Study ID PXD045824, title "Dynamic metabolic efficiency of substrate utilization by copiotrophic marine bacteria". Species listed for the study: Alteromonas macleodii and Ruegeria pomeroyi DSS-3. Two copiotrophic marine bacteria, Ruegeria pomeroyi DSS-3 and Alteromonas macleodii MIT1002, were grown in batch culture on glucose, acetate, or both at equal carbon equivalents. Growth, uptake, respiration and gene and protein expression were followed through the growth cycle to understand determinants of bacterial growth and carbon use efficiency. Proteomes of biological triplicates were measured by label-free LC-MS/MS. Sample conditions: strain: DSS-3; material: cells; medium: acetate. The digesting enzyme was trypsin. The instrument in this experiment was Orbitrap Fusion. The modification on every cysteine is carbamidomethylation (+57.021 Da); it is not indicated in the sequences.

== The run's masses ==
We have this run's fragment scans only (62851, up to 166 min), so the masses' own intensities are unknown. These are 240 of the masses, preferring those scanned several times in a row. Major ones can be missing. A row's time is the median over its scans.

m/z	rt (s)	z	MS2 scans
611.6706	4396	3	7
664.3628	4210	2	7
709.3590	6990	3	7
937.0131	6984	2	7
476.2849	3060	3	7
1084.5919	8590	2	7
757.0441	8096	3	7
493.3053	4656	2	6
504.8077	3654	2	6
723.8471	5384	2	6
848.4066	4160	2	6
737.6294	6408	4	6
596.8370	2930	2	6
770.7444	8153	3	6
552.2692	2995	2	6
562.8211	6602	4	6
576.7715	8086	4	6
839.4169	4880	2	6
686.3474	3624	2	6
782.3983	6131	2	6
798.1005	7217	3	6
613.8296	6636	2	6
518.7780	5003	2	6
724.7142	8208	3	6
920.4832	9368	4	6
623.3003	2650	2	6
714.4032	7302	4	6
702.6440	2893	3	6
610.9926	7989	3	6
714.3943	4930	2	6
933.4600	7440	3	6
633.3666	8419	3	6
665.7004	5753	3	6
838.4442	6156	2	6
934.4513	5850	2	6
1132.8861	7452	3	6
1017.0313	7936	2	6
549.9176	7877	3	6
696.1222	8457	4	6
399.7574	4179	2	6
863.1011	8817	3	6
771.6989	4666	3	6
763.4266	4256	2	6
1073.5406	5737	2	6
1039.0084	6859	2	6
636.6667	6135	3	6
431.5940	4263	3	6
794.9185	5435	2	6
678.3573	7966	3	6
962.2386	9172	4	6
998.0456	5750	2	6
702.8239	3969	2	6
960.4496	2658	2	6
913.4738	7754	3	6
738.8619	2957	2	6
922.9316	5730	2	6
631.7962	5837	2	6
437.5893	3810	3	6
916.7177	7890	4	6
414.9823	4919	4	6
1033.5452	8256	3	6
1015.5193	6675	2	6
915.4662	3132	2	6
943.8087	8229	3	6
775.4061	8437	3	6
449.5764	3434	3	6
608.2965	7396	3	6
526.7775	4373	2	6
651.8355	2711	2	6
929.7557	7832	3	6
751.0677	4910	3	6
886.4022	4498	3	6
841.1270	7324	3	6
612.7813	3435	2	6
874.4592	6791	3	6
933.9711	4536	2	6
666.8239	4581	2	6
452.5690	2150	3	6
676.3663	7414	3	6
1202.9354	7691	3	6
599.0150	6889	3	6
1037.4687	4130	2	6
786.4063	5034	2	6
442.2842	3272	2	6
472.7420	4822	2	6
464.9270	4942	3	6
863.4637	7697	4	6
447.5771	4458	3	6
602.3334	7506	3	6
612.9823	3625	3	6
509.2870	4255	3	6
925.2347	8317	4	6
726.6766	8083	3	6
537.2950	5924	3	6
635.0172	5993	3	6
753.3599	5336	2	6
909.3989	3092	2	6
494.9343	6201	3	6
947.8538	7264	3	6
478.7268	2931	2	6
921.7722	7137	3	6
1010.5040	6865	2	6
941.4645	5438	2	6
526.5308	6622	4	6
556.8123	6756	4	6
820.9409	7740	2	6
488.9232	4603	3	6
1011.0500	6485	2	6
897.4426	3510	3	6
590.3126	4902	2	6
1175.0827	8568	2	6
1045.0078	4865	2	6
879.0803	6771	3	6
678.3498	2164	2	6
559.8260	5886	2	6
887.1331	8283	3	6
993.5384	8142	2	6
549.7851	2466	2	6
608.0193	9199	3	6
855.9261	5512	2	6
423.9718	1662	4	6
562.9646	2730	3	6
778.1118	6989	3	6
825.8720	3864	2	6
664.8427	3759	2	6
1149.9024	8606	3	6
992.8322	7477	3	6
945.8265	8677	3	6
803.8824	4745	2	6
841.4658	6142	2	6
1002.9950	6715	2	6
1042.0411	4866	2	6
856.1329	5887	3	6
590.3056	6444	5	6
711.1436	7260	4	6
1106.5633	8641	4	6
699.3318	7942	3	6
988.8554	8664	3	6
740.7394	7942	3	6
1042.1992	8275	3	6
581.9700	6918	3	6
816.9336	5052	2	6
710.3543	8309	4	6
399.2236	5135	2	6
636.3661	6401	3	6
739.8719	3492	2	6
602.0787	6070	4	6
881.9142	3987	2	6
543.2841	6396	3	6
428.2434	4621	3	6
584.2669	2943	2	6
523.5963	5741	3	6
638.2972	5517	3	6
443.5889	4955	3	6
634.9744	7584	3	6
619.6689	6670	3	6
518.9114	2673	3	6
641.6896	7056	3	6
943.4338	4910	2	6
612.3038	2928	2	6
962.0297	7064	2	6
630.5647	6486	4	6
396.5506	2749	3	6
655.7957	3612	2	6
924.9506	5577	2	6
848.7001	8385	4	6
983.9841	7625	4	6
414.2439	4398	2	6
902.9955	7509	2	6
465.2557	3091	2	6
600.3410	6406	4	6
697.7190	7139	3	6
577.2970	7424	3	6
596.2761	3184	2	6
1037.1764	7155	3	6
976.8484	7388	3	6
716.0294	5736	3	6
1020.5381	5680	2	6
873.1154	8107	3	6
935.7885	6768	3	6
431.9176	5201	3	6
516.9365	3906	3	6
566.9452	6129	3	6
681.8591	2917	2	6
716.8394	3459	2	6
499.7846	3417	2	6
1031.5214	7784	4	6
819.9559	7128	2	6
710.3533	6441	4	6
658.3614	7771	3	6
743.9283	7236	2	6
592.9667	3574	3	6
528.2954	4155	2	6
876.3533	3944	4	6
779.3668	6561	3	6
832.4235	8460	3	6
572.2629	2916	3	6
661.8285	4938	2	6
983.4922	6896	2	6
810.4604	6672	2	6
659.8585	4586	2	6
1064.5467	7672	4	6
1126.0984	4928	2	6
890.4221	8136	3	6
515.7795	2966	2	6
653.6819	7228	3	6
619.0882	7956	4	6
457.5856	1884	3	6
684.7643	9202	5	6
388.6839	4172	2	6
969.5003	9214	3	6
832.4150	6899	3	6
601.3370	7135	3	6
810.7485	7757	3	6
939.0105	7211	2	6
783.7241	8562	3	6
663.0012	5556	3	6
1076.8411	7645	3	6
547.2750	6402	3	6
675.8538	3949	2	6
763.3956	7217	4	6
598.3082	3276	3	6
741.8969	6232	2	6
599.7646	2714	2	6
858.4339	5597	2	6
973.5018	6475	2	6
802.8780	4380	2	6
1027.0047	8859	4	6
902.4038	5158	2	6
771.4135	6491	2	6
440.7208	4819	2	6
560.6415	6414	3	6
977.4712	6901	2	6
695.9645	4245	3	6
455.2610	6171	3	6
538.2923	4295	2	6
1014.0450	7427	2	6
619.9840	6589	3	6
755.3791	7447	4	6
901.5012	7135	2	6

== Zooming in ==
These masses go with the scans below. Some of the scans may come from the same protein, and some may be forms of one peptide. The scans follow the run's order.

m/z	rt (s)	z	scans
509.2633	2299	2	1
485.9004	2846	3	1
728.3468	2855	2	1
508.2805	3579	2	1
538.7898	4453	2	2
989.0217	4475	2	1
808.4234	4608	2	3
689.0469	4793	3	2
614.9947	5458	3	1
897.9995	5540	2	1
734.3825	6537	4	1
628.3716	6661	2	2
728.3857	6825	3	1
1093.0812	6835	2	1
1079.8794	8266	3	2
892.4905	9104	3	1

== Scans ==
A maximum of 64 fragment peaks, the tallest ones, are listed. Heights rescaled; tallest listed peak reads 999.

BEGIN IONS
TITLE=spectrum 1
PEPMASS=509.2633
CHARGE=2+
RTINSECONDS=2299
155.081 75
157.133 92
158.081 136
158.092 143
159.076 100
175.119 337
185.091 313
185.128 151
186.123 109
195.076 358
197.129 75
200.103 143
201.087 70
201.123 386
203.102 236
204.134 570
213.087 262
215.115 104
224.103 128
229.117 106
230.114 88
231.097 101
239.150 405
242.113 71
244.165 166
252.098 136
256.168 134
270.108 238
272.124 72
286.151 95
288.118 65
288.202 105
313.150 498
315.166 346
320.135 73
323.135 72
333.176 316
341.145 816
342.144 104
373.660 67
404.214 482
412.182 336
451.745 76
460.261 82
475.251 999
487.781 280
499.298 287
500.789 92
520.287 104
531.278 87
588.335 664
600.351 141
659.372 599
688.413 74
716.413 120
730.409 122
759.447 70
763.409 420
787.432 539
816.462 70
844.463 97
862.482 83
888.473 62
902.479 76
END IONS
ID: ETGAALAAEGK
Confidence: 0.99
Peaks accounted for: 204.134 [y(2)] | 333.176 [y(3)] | 404.214 [y(4)] | 475.251 [y(5)] | 588.335 [y(6)] | 659.372 [y(7)] | 730.409 [y(8)] | 787.432 [y(9)] | 888.473 [y(10)] | 231.097 [b(2)] | 288.118 [b(3)] | 186.123 [y(2)-H2O] | 315.166 [y(3)-H2O] | 213.087 [b(2)-H2O] | 270.108 [b(3)-H2O] | 341.145 [b(4)-H2O] | 412.182 [b(5)-H2O] | 203.102 [a(2)] | 157.133 [internal-AL-CO] | 159.076 [internal-TG] | 185.128 [internal-AL] | 200.103 [internal-GAA] | 201.087 [internal-AE] | 230.114 [internal-TGA] | 272.124 [internal-AAE]

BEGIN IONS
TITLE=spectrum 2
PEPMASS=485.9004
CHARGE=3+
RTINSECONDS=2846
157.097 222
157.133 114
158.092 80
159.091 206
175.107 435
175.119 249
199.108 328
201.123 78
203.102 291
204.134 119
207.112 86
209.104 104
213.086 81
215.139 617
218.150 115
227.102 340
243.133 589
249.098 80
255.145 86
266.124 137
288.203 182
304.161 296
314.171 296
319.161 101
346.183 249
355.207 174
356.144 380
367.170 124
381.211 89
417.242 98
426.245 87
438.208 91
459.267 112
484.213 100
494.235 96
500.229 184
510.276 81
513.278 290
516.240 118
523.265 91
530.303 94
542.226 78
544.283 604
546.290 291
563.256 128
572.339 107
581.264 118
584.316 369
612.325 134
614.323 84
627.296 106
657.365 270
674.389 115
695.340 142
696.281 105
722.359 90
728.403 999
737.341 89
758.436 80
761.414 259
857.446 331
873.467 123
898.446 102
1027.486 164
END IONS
ID: TTPEEWQASAHAK
Confidence: 0.99
Peaks accounted for: 218.150 [y(2)] | 355.207 [y(3)] | 426.245 [y(4)] | 513.278 [y(5)] | 584.316 [y(6)] | 898.446 [y(8)] | 1027.486 [y(9)] | 627.296 [y(11)^2+] | 203.102 [b(2)] | 201.123 [y(2)-NH3] | 695.340 [y(7)-NH3] | 175.107 [a(2)] | 356.144 [internal-PEE] | 367.170 [internal-ASAH] | 542.226 [internal-PEEW] | 159.091 [imm(W)]

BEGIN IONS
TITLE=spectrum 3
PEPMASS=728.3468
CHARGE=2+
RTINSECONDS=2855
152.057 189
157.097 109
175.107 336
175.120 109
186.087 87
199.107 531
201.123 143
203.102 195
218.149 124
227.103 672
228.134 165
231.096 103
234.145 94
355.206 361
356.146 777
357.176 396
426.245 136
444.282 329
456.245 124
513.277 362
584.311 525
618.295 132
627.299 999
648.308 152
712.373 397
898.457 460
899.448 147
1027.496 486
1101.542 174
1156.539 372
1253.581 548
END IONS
Same neutral mass as scan 2, at another charge and at about the same time. Recurring here: scan 2's y(2), y(3), y(4), y(5), y(6), y(8), y(9) and y(11)^2+.
ID: TTPEEWQASAHAK
Confidence: 0.99
Peaks accounted for: 218.149 [y(2)] | 355.206 [y(3)] | 426.245 [y(4)] | 513.277 [y(5)] | 584.311 [y(6)] | 712.373 [y(7)] | 898.457 [y(8)] | 1027.496 [y(9)] | 1156.539 [y(10)] | 1253.581 [y(11)] | 627.299 [y(11)^2+] | 203.102 [b(2)] | 201.123 [y(2)-NH3] | 618.295 [y(11)-H2O^2+] | 175.107 [a(2)] | 199.107 [internal-TP] | 227.103 [internal-PE] | 356.146 [internal-PEE]

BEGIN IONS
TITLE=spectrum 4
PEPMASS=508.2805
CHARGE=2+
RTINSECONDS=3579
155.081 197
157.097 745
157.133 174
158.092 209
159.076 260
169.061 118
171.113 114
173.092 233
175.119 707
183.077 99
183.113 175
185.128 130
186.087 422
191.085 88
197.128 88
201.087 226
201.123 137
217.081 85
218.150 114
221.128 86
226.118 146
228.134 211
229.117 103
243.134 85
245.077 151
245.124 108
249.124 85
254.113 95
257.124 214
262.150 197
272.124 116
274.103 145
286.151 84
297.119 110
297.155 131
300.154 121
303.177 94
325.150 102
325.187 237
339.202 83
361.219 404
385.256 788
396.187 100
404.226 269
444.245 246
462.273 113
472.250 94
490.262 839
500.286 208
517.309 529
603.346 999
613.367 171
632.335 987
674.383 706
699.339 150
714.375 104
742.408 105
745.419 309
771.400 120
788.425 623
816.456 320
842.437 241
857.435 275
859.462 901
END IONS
ID: GVANALEVSR
Confidence: 0.99
Peaks accounted for: 175.119 [y(1)] | 262.150 [y(2)] | 361.219 [y(3)] | 490.262 [y(4)] | 603.346 [y(5)] | 674.383 [y(6)] | 788.425 [y(7)] | 859.462 [y(8)] | 157.097 [b(2)] | 228.134 [b(3)] | 158.092 [y(1)-NH3] | 245.124 [y(2)-NH3] | 472.250 [y(4)-H2O] | 771.400 [y(7)-NH3] | 842.437 [y(8)-NH3] | 325.150 [b(4)-NH3] | 396.187 [b(5)-NH3] | 157.133 [internal-AL-CO] | 171.113 [internal-VA] | 185.128 [internal-AL] | 186.087 [internal-AN] | 201.123 [internal-EV-CO] | 229.117 [internal-EV] | 243.134 [internal-LE] | 257.124 [internal-ANA]

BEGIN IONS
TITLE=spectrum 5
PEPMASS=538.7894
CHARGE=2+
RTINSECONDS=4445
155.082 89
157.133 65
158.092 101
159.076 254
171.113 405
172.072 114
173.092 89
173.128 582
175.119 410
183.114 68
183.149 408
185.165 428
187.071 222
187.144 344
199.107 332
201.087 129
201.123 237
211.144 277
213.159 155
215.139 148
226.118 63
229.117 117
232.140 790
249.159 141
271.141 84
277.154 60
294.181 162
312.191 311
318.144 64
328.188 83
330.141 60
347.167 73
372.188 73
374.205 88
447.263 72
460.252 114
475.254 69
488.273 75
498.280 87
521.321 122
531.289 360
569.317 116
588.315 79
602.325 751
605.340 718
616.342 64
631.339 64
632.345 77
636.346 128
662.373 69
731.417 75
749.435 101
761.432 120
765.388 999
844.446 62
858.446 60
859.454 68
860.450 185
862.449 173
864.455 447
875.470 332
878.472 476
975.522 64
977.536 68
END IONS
ID: TPLYAAIDGR
Confidence: 0.99
Peaks accounted for: 175.119 [y(1)] | 232.140 [y(2)] | 347.167 [y(3)] | 460.252 [y(4)] | 531.289 [y(5)] | 602.325 [y(6)] | 765.388 [y(7)] | 878.472 [y(8)] | 975.522 [y(9)] | 199.107 [b(2)] | 312.191 [b(3)] | 475.254 [b(4)] | 158.092 [y(1)-NH3] | 330.141 [y(3)-NH3] | 294.181 [b(3)-H2O] | 171.113 [a(2)] | 447.263 [a(4)] | 183.149 [internal-PL-CO] | 211.144 [internal-PL] | 229.117 [internal-ID] | 249.159 [internal-LY-CO] | 277.154 [internal-LY] | 374.205 [internal-PLY]
Probable second peptide in the scan: SINGVPYGLR (2+), giving 201.123 [b(2)] | 372.188 [b(4)] | 605.340 [y(5)] | 761.432 [y(7)] | 875.470 [y(8)]

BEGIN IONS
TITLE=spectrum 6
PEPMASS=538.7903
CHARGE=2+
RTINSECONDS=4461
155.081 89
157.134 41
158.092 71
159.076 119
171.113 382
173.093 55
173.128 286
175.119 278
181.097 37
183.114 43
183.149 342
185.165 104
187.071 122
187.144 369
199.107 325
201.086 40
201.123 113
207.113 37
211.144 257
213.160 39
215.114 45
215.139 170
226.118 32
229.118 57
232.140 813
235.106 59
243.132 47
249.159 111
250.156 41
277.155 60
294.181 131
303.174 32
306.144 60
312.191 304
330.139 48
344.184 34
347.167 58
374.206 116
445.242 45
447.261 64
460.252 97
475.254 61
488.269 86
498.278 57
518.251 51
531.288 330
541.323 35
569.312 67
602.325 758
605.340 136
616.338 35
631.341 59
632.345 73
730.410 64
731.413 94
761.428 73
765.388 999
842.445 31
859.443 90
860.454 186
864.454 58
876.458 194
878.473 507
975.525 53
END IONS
The same precursor as scan 5 and at about the same time. Recurring here: scan 5's y(2), y(3), y(4), y(5), y(6), y(7), y(8) and y(9).
ID: TPLYAAIDGR
Confidence: 0.99
Peaks accounted for: 175.119 [y(1)] | 232.140 [y(2)] | 347.167 [y(3)] | 460.252 [y(4)] | 531.288 [y(5)] | 602.325 [y(6)] | 765.388 [y(7)] | 878.473 [y(8)] | 975.525 [y(9)] | 488.269 [y(9)^2+] | 199.107 [b(2)] | 312.191 [b(3)] | 475.254 [b(4)] | 730.410 [b(7)] | 158.092 [y(1)-NH3] | 215.114 [y(2)-NH3] | 330.139 [y(3)-NH3] | 860.454 [y(8)-H2O] | 181.097 [b(2)-H2O] | 294.181 [b(3)-H2O] | 171.113 [a(2)] | 447.261 [a(4)] | 183.149 [internal-PL-CO] | 201.123 [internal-ID-CO] | 207.113 [internal-YA-CO] | 211.144 [internal-PL] | 229.118 [internal-ID] | 235.106 [internal-YA] | 249.159 [internal-LY-CO] | 277.155 [internal-LY] | 306.144 [internal-YAA] | 374.206 [internal-PLY] | 445.242 [internal-PLYA]

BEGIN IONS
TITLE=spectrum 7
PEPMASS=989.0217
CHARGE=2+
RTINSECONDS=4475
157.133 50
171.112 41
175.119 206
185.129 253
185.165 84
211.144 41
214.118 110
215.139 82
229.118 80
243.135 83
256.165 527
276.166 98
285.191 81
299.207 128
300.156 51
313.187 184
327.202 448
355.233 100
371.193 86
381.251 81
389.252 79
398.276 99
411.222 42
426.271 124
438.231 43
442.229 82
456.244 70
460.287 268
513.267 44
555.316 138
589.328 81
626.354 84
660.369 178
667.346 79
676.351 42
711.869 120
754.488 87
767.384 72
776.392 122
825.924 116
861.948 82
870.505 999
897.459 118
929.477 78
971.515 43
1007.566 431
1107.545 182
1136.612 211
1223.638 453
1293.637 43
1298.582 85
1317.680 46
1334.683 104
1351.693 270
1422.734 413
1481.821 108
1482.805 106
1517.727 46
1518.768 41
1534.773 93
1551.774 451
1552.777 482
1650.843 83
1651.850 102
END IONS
ID: LAAAVEAQSEHPIAEAITR
Confidence: 0.99
Peaks accounted for: 175.119 [y(1)] | 276.166 [y(2)] | 389.252 [y(3)] | 460.287 [y(4)] | 589.328 [y(5)] | 660.369 [y(6)] | 870.505 [y(8)] | 1007.566 [y(9)] | 1136.612 [y(10)] | 1223.638 [y(11)] | 1351.693 [y(12)] | 676.351 [y(12)^2+] | 1422.734 [y(13)] | 711.869 [y(13)^2+] | 1551.774 [y(14)] | 776.392 [y(14)^2+] | 1650.843 [y(15)] | 825.924 [y(15)^2+] | 185.129 [b(2)] | 256.165 [b(3)] | 327.202 [b(4)] | 426.271 [b(5)] | 555.316 [b(6)] | 626.354 [b(7)] | 1107.545 [b(11)] | 1317.680 [b(13)] | 1334.683 [y(12)-NH3] | 667.346 [y(12)-H2O^2+] | 767.384 [y(14)-H2O^2+] | 157.133 [a(2)] | 299.207 [a(4)] | 398.276 [a(5)] | 171.112 [internal-AV] | 211.144 [internal-PI] | 214.118 [internal-AAA] | 215.139 [internal-IT] | 229.118 [internal-VE] | 300.156 [internal-AVE] | 313.187 [internal-AAAV] | 371.193 [internal-AAVE] | 411.222 [internal-PIAE] | 1552.777 [y(14) isotope] | 1651.850 [y(15) isotope]

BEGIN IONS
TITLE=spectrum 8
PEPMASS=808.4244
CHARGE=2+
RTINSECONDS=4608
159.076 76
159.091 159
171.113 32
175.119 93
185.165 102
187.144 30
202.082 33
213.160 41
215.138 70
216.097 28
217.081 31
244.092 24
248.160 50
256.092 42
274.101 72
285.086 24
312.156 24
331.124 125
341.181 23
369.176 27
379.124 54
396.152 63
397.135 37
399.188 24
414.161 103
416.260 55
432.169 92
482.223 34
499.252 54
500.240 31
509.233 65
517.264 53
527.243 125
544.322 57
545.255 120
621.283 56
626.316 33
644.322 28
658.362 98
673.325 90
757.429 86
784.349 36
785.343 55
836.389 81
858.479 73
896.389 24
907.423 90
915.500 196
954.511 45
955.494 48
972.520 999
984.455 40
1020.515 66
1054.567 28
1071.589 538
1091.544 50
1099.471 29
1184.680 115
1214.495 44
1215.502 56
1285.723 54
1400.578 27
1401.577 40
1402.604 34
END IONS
ID: SAGDTLVGGTVNGAGALR
Confidence: 0.99
Peaks accounted for: 175.119 [y(1)] | 416.260 [y(4)] | 544.322 [y(6)] | 658.362 [y(7)] | 757.429 [y(8)] | 858.479 [y(9)] | 915.500 [y(10)] | 972.520 [y(11)] | 1071.589 [y(12)] | 1184.680 [y(13)] | 1285.723 [y(14)] | 159.076 [b(2)] | 216.097 [b(3)] | 331.124 [b(4)] | 432.169 [b(5)] | 545.255 [b(6)] | 644.322 [b(7)] | 954.511 [y(11)-H2O] | 955.494 [y(11)-NH3] | 1054.567 [y(12)-NH3] | 414.161 [b(5)-H2O] | 527.243 [b(6)-H2O] | 626.316 [b(7)-H2O] | 517.264 [a(6)] | 185.165 [internal-LV-CO] | 187.144 [internal-TL-CO] | 213.160 [internal-LV] | 215.138 [internal-TL] | 217.081 [internal-DT] | 244.092 [internal-AGD] | 256.092 [internal-GDT-H2O] | 274.101 [internal-GDT]

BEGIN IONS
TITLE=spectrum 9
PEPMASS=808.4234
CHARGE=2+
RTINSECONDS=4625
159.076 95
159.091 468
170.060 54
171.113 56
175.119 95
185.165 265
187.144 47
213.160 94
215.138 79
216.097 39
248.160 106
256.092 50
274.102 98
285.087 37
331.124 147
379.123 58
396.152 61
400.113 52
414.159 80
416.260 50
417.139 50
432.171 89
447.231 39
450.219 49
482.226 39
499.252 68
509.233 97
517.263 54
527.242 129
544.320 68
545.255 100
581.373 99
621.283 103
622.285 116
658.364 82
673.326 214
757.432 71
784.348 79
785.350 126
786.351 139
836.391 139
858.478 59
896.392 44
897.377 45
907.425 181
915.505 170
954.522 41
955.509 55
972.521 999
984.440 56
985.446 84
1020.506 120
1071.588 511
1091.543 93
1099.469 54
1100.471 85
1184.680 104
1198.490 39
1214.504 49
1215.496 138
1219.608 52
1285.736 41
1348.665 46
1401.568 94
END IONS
Same precursor as scan 8 and at about the same time. The peaks in common include that scan's y(6), y(7), y(8), y(9), y(10), y(11), y(12) and y(13).
ID: SAGDTLVGGTVNGAGALR
Confidence: 0.99
Peaks accounted for: 175.119 [y(1)] | 416.260 [y(4)] | 544.320 [y(6)] | 658.364 [y(7)] | 757.432 [y(8)] | 858.478 [y(9)] | 915.505 [y(10)] | 972.521 [y(11)] | 1071.588 [y(12)] | 1184.680 [y(13)] | 159.076 [b(2)] | 216.097 [b(3)] | 331.124 [b(4)] | 432.171 [b(5)] | 545.255 [b(6)] | 414.159 [b(5)-H2O] | 527.242 [b(6)-H2O] | 517.263 [a(6)] | 185.165 [internal-LV-CO] | 187.144 [internal-TL-CO] | 213.160 [internal-LV] | 215.138 [internal-TL] | 256.092 [internal-GDT-H2O] | 274.102 [internal-GDT]

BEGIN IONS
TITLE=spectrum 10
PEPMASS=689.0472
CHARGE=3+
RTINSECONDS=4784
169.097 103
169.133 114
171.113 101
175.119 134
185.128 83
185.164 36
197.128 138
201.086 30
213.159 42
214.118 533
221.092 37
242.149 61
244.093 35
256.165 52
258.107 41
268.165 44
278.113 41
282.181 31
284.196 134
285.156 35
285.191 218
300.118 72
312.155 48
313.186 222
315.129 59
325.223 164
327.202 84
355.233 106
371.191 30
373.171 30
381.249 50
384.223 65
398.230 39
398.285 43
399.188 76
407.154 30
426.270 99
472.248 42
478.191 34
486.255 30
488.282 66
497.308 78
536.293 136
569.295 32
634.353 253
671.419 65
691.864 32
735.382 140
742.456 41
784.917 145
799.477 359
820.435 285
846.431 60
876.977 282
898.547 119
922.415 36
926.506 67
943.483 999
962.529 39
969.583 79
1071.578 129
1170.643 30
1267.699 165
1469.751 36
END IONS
ID: AAAVLAVSDPVKPGTAEAIER
Confidence: 0.99
Peaks accounted for: 175.119 [y(1)] | 488.282 [y(4)] | 846.431 [y(8)] | 943.483 [y(9)] | 472.248 [y(9)^2+] | 1071.578 [y(10)] | 536.293 [y(10)^2+] | 1170.643 [y(11)] | 1267.699 [y(12)] | 634.353 [y(12)^2+] | 691.864 [y(13)^2+] | 1469.751 [y(14)] | 735.382 [y(14)^2+] | 784.917 [y(15)^2+] | 820.435 [y(16)^2+] | 876.977 [y(17)^2+] | 926.506 [y(18)^2+] | 214.118 [b(3)] | 313.186 [b(4)] | 426.270 [b(5)] | 497.308 [b(6)] | 285.191 [a(4)] | 169.133 [internal-PV-CO] | 171.113 [internal-AV] | 185.128 [internal-LA] | 185.164 [internal-VL-CO] | 197.128 [internal-PV] | 201.086 [internal-AE] | 213.159 [internal-VL] | 242.149 [internal-AAV] | 284.196 [internal-AVL] | 300.118 [internal-SDP] | 312.155 [internal-DPV] | 325.223 [internal-PVK] | 355.233 [internal-AAVL] | 373.171 [internal-AVSD] | 384.223 [internal-KPGT] | 399.188 [internal-VSDP]
Probable second peptide in the scan: YGGEAVGAGNILVR (2+), giving 221.092 [b(2)] | 278.113 [b(3)] | 407.154 [b(4)] | 478.191 [b(5)] | 671.419 [y(6)] | 742.456 [y(7)] | 799.477 [y(8)] | 898.547 [y(9)] | 969.583 [y(10)]

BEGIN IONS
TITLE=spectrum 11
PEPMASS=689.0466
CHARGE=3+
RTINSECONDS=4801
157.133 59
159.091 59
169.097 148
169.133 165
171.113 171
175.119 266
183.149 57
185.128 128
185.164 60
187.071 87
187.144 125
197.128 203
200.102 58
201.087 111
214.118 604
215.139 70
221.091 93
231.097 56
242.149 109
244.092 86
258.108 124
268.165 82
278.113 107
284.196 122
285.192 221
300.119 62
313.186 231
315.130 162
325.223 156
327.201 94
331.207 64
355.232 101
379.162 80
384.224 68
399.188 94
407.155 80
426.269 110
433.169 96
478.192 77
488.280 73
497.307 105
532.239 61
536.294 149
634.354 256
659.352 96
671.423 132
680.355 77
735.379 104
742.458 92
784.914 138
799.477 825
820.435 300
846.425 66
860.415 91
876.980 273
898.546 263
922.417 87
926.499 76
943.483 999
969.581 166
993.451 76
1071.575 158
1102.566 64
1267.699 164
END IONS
The same precursor as scan 10 and at about the same time. Shared peaks include that scan's y(10), y(10)^2+, y(12), y(12)^2+, y(14)^2+, y(15)^2+, y(16)^2+ and y(17)^2+.
ID: AAAVLAVSDPVKPGTAEAIER
Confidence: 0.99
Peaks accounted for: 175.119 [y(1)] | 488.280 [y(4)] | 846.425 [y(8)] | 943.483 [y(9)] | 1071.575 [y(10)] | 536.294 [y(10)^2+] | 1267.699 [y(12)] | 634.354 [y(12)^2+] | 735.379 [y(14)^2+] | 784.914 [y(15)^2+] | 820.435 [y(16)^2+] | 876.980 [y(17)^2+] | 214.118 [b(3)] | 313.186 [b(4)] | 426.269 [b(5)] | 497.307 [b(6)] | 285.192 [a(4)] | 157.133 [internal-LA-CO] | 169.133 [internal-PV-CO] | 171.113 [internal-AV] | 185.128 [internal-LA] | 197.128 [internal-PV] | 201.087 [internal-AE] | 242.149 [internal-AAV] | 284.196 [internal-AVL] | 300.119 [internal-SDP] | 325.223 [internal-PVK] | 355.232 [internal-AAVL] | 384.224 [internal-KPGT] | 399.188 [internal-VSDP]
Probable second peptide in the scan: YGGEAVGAGNILVR (2+), giving 221.091 [b(2)] | 278.113 [b(3)] | 407.155 [b(4)] | 478.192 [b(5)] | 742.458 [y(7)] | 799.477 [y(8)] | 898.546 [y(9)] | 969.581 [y(10)]

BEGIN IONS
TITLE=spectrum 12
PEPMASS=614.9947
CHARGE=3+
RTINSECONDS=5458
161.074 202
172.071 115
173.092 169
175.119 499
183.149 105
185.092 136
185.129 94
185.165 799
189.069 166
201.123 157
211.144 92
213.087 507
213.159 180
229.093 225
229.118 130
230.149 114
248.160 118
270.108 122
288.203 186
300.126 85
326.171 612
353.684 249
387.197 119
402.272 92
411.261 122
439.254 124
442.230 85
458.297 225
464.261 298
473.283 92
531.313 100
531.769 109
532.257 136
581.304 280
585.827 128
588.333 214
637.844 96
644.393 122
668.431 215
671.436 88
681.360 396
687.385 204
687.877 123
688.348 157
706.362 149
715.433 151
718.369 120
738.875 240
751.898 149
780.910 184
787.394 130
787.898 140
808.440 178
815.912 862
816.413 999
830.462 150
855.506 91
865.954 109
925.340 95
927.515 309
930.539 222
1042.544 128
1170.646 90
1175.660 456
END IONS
ID: VIGPDSLVIQDYRPDR
Confidence: 0.99
Peaks accounted for: 175.119 [y(1)] | 387.197 [y(3)] | 706.362 [y(5)] | 353.684 [y(5)^2+] | 531.769 [y(8)^2+] | 581.304 [y(9)^2+] | 637.844 [y(10)^2+] | 681.360 [y(11)^2+] | 738.875 [y(12)^2+] | 787.394 [y(13)^2+] | 815.912 [y(14)^2+] | 213.159 [b(2)] | 688.348 [y(5)-H2O] | 185.165 [a(2)] | 270.108 [internal-GPD] | 787.898 [y(13)^2+ isotope] | 816.413 [y(14)^2+ isotope]

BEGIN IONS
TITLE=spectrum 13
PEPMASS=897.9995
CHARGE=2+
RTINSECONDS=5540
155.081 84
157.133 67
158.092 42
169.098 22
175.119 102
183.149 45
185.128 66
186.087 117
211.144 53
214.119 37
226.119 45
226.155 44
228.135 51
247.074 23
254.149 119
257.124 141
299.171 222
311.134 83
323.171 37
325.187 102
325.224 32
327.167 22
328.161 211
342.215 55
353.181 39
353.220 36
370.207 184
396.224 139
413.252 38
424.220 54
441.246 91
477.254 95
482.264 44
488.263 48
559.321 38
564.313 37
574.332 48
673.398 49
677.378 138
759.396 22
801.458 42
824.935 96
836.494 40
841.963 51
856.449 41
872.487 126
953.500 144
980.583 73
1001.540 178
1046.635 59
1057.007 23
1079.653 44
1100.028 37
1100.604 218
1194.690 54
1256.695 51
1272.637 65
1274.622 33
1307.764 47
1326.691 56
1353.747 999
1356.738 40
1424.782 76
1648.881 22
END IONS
ID: ALNAAPGVVEAQVNLATR at M+1
Confidence: 0.99
Peaks accounted for: 175.119 [y(1)] | 574.332 [y(5)] | 673.398 [y(6)] | 801.458 [y(7)] | 872.487 [y(8)] | 1001.540 [y(9)] | 1100.604 [y(10)] | 1256.695 [y(12)] | 1353.747 [y(13)] | 677.378 [y(13)^2+] | 1424.782 [y(14)] | 185.128 [b(2)] | 299.171 [b(3)] | 370.207 [b(4)] | 441.246 [b(5)] | 158.092 [y(1)-NH3] | 353.181 [b(4)-NH3] | 424.220 [b(5)-NH3] | 157.133 [a(2)] | 342.215 [a(4)] | 413.252 [a(5)] | 155.081 [internal-PG] | 169.098 [internal-AP] | 186.087 [internal-NA] | 214.119 [internal-VN] | 226.119 [internal-APG] | 228.135 [internal-LN] | 254.149 [internal-PGV] | 257.124 [internal-NAA] | 325.187 [internal-APGV] | 353.220 [internal-PGVV] | 482.264 [internal-PGVVE]

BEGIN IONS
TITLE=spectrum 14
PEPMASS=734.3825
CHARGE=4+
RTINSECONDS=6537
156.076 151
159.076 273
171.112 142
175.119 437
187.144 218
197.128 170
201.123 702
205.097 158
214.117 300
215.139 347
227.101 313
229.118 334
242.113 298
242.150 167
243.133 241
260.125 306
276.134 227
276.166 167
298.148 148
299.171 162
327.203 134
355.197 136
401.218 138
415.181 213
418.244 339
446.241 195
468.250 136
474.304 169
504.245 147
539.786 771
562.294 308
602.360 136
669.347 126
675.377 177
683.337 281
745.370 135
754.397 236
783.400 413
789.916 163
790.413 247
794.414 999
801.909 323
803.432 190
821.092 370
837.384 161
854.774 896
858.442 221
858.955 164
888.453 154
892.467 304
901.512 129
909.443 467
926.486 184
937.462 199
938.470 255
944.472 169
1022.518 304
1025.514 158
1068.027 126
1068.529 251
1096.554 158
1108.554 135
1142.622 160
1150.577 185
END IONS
ID: TGTLTLGRPELTDLTTADGFERDSVLR
Confidence: 0.90
Peaks accounted for: 175.119 [y(1)] | 474.304 [y(4)] | 539.786 [y(9)^2+] | 683.337 [y(12)^2+] | 790.413 [y(14)^2+] | 1068.027 [y(19)^2+] | 783.400 [y(21)^3+] | 854.774 [y(23)^3+] | 892.467 [y(24)^3+] | 159.076 [b(2)] | 260.125 [b(3)] | 821.092 [b(23)^3+] | 242.113 [b(3)-H2O] | 355.197 [b(4)-H2O] | 669.347 [b(13)-H2O^2+] | 1022.518 [b(20)-NH3^2+] | 1068.529 [y(19)^2+ isotope]
Probable second peptide in the scan: HISPGGSSGGAGSAVMAGIGALAHGNDIGGSLR (4+), giving 602.360 [y(6)] | 837.384 [b(10)] | 888.453 [y(9)] | 1025.514 [y(10)] | 1096.554 [y(11)]

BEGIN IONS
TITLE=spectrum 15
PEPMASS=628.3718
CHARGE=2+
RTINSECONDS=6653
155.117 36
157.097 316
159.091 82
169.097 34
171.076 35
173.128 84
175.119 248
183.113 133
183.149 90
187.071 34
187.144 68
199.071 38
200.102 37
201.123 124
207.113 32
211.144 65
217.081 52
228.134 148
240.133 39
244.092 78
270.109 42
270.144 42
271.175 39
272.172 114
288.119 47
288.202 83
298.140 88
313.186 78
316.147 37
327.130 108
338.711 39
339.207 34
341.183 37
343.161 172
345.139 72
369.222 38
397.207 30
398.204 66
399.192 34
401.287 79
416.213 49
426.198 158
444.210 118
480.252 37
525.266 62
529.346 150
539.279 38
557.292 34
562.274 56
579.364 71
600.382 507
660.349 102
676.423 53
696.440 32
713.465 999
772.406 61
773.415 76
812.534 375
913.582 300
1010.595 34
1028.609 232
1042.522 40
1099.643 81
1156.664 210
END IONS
ID: VGADTVLAQIIR
Confidence: 0.99
Peaks accounted for: 175.119 [y(1)] | 288.202 [y(2)] | 401.287 [y(3)] | 529.346 [y(4)] | 600.382 [y(5)] | 713.465 [y(6)] | 812.534 [y(7)] | 913.582 [y(8)] | 1028.609 [y(9)] | 1099.643 [y(10)] | 1156.664 [y(11)] | 157.097 [b(2)] | 228.134 [b(3)] | 343.161 [b(4)] | 444.210 [b(5)] | 271.175 [y(2)-NH3] | 696.440 [y(6)-NH3] | 1010.595 [y(9)-H2O] | 426.198 [b(5)-H2O] | 525.266 [b(6)-H2O] | 416.213 [a(5)] | 173.128 [internal-TV-CO] | 183.113 [internal-TV-H2O] | 187.071 [internal-AD] | 199.071 [internal-DT-H2O] | 200.102 [internal-AQ] | 201.123 [internal-TV] | 217.081 [internal-DT] | 244.092 [internal-GAD] | 270.109 [internal-ADT-H2O] | 288.119 [internal-ADT] | 298.140 [internal-DTV-H2O] | 313.186 [internal-LAQ] | 316.147 [internal-DTV] | 345.139 [internal-GADT]

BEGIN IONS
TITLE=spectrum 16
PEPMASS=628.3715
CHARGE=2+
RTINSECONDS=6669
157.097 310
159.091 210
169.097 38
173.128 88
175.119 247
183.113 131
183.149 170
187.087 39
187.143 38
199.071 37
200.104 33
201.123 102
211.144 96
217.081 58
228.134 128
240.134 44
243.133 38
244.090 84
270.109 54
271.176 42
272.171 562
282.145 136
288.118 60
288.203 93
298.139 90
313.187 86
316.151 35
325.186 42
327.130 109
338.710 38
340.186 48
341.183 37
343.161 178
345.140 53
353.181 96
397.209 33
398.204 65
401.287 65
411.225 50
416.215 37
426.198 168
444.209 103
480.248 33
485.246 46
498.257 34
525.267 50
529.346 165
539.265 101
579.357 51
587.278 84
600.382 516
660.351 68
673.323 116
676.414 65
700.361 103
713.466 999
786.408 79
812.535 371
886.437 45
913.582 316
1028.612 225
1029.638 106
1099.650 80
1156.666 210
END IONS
The same precursor as scan 15 and at about the same time. Shared peaks include scan 15's y(4), y(5), y(6), y(7), y(8), y(9), y(10) and y(11).
ID: VGADTVLAQIIR
Confidence: 0.99
Peaks accounted for: 175.119 [y(1)] | 288.203 [y(2)] | 401.287 [y(3)] | 529.346 [y(4)] | 600.382 [y(5)] | 713.466 [y(6)] | 812.535 [y(7)] | 913.582 [y(8)] | 1028.612 [y(9)] | 1099.650 [y(10)] | 1156.666 [y(11)] | 157.097 [b(2)] | 228.134 [b(3)] | 343.161 [b(4)] | 444.209 [b(5)] | 271.176 [y(2)-NH3] | 426.198 [b(5)-H2O] | 525.267 [b(6)-H2O] | 416.215 [a(5)] | 173.128 [internal-TV-CO] | 183.113 [internal-TV-H2O] | 199.071 [internal-DT-H2O] | 200.104 [internal-AQ] | 201.123 [internal-TV] | 217.081 [internal-DT] | 244.090 [internal-GAD] | 270.109 [internal-ADT-H2O] | 288.118 [internal-ADT] | 298.139 [internal-DTV-H2O] | 313.187 [internal-LAQ] | 316.151 [internal-DTV] | 345.140 [internal-GADT]

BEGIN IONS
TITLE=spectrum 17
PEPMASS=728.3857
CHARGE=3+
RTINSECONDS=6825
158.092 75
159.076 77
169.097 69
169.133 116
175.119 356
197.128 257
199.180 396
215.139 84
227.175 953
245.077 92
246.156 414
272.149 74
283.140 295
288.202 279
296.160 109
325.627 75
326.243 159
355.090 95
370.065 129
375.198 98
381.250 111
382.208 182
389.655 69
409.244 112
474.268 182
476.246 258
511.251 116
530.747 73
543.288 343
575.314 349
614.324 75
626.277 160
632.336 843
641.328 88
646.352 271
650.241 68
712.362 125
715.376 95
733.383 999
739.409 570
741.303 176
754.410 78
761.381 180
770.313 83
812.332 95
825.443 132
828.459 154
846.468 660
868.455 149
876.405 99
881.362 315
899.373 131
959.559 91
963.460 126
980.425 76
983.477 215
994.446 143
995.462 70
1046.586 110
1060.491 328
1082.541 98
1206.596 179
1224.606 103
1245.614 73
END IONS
ID: ILVPGQVEDDASILTGTGEIR
Confidence: 0.90
Peaks accounted for: 175.119 [y(1)] | 288.202 [y(2)] | 474.268 [y(4)] | 575.314 [y(5)] | 632.336 [y(6)] | 733.383 [y(7)] | 846.468 [y(8)] | 959.559 [y(9)] | 1046.586 [y(10)] | 227.175 [b(2)] | 326.243 [b(3)] | 1224.606 [b(12)] | 158.092 [y(1)-NH3] | 614.324 [y(6)-H2O] | 715.376 [y(7)-H2O] | 828.459 [y(8)-H2O] | 1206.596 [b(12)-H2O] | 199.180 [a(2)] | 159.076 [internal-AS] | 169.133 [internal-VP-CO] | 197.128 [internal-VP] | 215.139 [internal-LT] | 245.077 [internal-ED] | 283.140 [internal-PGQ] | 382.208 [internal-VPGQ] | 511.251 [internal-PGQVE] | 626.277 [internal-PGQVED]

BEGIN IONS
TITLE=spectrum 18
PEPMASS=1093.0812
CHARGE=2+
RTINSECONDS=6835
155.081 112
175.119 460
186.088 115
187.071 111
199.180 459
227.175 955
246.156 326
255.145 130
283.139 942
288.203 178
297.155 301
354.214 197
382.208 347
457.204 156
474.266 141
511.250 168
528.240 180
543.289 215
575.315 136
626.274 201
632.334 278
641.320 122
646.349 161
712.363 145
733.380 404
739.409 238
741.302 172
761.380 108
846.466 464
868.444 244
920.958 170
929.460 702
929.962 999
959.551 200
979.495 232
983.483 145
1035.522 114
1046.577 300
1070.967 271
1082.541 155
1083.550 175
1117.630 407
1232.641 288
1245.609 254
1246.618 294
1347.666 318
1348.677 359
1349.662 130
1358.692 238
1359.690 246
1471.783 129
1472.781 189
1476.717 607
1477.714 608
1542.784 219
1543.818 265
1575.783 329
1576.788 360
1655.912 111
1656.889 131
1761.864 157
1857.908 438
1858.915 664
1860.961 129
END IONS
ID: ILVPGQVEDDASILTGTGEIR at M+2
Confidence: 0.98
Peaks accounted for: 175.119 [y(1)] | 288.203 [y(2)] | 474.266 [y(4)] | 575.315 [y(5)] | 632.334 [y(6)] | 733.380 [y(7)] | 846.466 [y(8)] | 959.551 [y(9)] | 1046.577 [y(10)] | 1117.630 [y(11)] | 1232.641 [y(12)] | 1347.666 [y(13)] | 1476.717 [y(14)] | 1575.783 [y(15)] | 1857.908 [y(18)] | 929.460 [y(18)^2+] | 1035.522 [y(20)^2+] | 227.175 [b(2)] | 920.958 [y(18)-NH3^2+] | 199.180 [a(2)] | 1083.550 [parent-NH3^2+] | 155.081 [internal-PG] | 186.088 [internal-GQ] | 187.071 [internal-DA] | 283.139 [internal-PGQ] | 382.208 [internal-VPGQ] | 511.250 [internal-PGQVE] | 626.274 [internal-PGQVED] | 929.962 [y(18)^2+ isotope] | 1348.677 [y(13) isotope] | 1477.714 [y(14) isotope] | 1576.788 [y(15) isotope] | 1858.915 [y(18) isotope]

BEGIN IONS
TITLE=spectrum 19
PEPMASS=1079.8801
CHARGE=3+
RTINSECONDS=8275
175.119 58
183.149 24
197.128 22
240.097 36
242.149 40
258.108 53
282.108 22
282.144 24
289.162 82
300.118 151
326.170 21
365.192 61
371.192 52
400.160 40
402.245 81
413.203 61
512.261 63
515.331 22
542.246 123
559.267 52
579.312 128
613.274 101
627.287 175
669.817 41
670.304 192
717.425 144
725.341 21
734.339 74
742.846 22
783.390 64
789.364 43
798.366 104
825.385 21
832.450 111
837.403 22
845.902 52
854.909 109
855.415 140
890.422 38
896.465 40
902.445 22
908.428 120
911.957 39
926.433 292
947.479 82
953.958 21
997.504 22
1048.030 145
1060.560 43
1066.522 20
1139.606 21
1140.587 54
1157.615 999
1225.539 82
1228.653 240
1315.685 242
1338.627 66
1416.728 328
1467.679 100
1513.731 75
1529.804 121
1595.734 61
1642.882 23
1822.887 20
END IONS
ID: AGVHFDPTTPSDLEQLLTSAPLDDTTLLNR
Confidence: 0.99
Peaks accounted for: 175.119 [y(1)] | 289.162 [y(2)] | 402.245 [y(3)] | 515.331 [y(4)] | 717.425 [y(6)] | 832.450 [y(7)] | 947.479 [y(8)] | 1060.560 [y(9)] | 1157.615 [y(10)] | 579.312 [y(10)^2+] | 1228.653 [y(11)] | 1315.685 [y(12)] | 1416.728 [y(13)] | 1529.804 [y(14)] | 1642.882 [y(15)] | 365.192 [b(4)] | 512.261 [b(5)] | 627.287 [b(6)] | 825.385 [b(8)] | 413.203 [b(8)^2+] | 926.433 [b(9)] | 1225.539 [b(12)] | 613.274 [b(12)^2+] | 1338.627 [b(13)] | 669.817 [b(13)^2+] | 1467.679 [b(14)] | 734.339 [b(14)^2+] | 1595.734 [b(15)] | 798.366 [b(15)^2+] | 854.909 [b(16)^2+] | 1139.606 [y(10)-H2O] | 1140.587 [y(10)-NH3] | 908.428 [b(9)-H2O] | 725.341 [b(14)-H2O^2+] | 789.364 [b(15)-H2O^2+] | 845.902 [b(16)-H2O^2+] | 902.445 [b(17)-H2O^2+] | 240.097 [internal-EQ-H2O] | 242.149 [internal-QL] | 258.108 [internal-EQ] | 282.108 [internal-PSD-H2O] | 300.118 [internal-PSD] | 326.170 [internal-PLD] | 371.192 [internal-LEQ] | 400.160 [internal-HFD] | 542.246 [internal-PSDLE] | 670.304 [internal-PSDLEQ] | 855.415 [b(16)^2+ isotope]

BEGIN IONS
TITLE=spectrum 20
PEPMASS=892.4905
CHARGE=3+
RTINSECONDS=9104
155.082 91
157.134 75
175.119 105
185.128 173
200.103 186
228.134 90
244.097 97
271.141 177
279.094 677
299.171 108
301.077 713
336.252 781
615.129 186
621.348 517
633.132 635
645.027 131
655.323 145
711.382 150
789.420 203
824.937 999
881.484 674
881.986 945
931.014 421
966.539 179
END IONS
ID: no confident match

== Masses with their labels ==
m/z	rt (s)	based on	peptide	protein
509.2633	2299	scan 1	ETGAALAAEGK	Copper-translocating P-type ATPase (Q5LVA8)
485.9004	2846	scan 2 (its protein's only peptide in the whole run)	TTPEEWQASAHAK	MAPEG family protein (Q5LV84) (rests on one peptide)
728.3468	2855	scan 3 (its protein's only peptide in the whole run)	TTPEEWQASAHAK	MAPEG family protein (Q5LV84) (rests on one peptide)
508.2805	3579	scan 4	GVANALEVSR	Copper-translocating P-type ATPase (Q5LVA8)
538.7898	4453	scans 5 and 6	TPLYAAIDGR	Copper-translocating P-type ATPase (Q5LVA8)
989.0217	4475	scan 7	LAAAVEAQSEHPIAEAITR	Copper-translocating P-type ATPase (Q5LVA8)
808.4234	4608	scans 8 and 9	SAGDTLVGGTVNGAGALR	Copper-translocating P-type ATPase (Q5LVA8)
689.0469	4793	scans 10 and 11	AAAVLAVSDPVKPGTAEAIER	Copper-translocating P-type ATPase (Q5LVA8)
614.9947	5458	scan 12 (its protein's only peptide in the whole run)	VIGPDSLVIQDYRPDR	Lipoprotein (A0A850LLG2) (rests on one peptide)
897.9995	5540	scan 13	ALNAAPGVVEAQVNLATR at M+1	Copper-translocating P-type ATPase (Q5LVA8)
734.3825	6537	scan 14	TGTLTLGRPELTDLTTADGFERDSVLR	Copper-translocating P-type ATPase (Q5LVA8)
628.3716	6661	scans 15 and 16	VGADTVLAQIIR	Copper-translocating P-type ATPase (Q5LVA8)
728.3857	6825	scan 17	ILVPGQVEDDASILTGTGEIR	kpsC
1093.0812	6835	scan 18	ILVPGQVEDDASILTGTGEIR at M+2	kpsC
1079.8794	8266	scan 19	AGVHFDPTTPSDLEQLLTSAPLDDTTLLNR	kpsC
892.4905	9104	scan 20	unknown	-

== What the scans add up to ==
- Scans 1, 4, 5, 6, 7, 8, 9, 10, 11, 13, 14, 15 and 16: 9 peptides of Copper-translocating P-type ATPase (SPO0794, Q5LVA8). These scans cover residues 90-107, 359-376, 382-393, 501-546, 595-636 and 734-743 of its 828 residues.
- Scans 17, 18 and 19: 2 peptides of Capsular polysaccharide export protein KpsC (kpsC, Q5LSL2). These scans cover residues 103-132 and 477-497 of its 667 residues.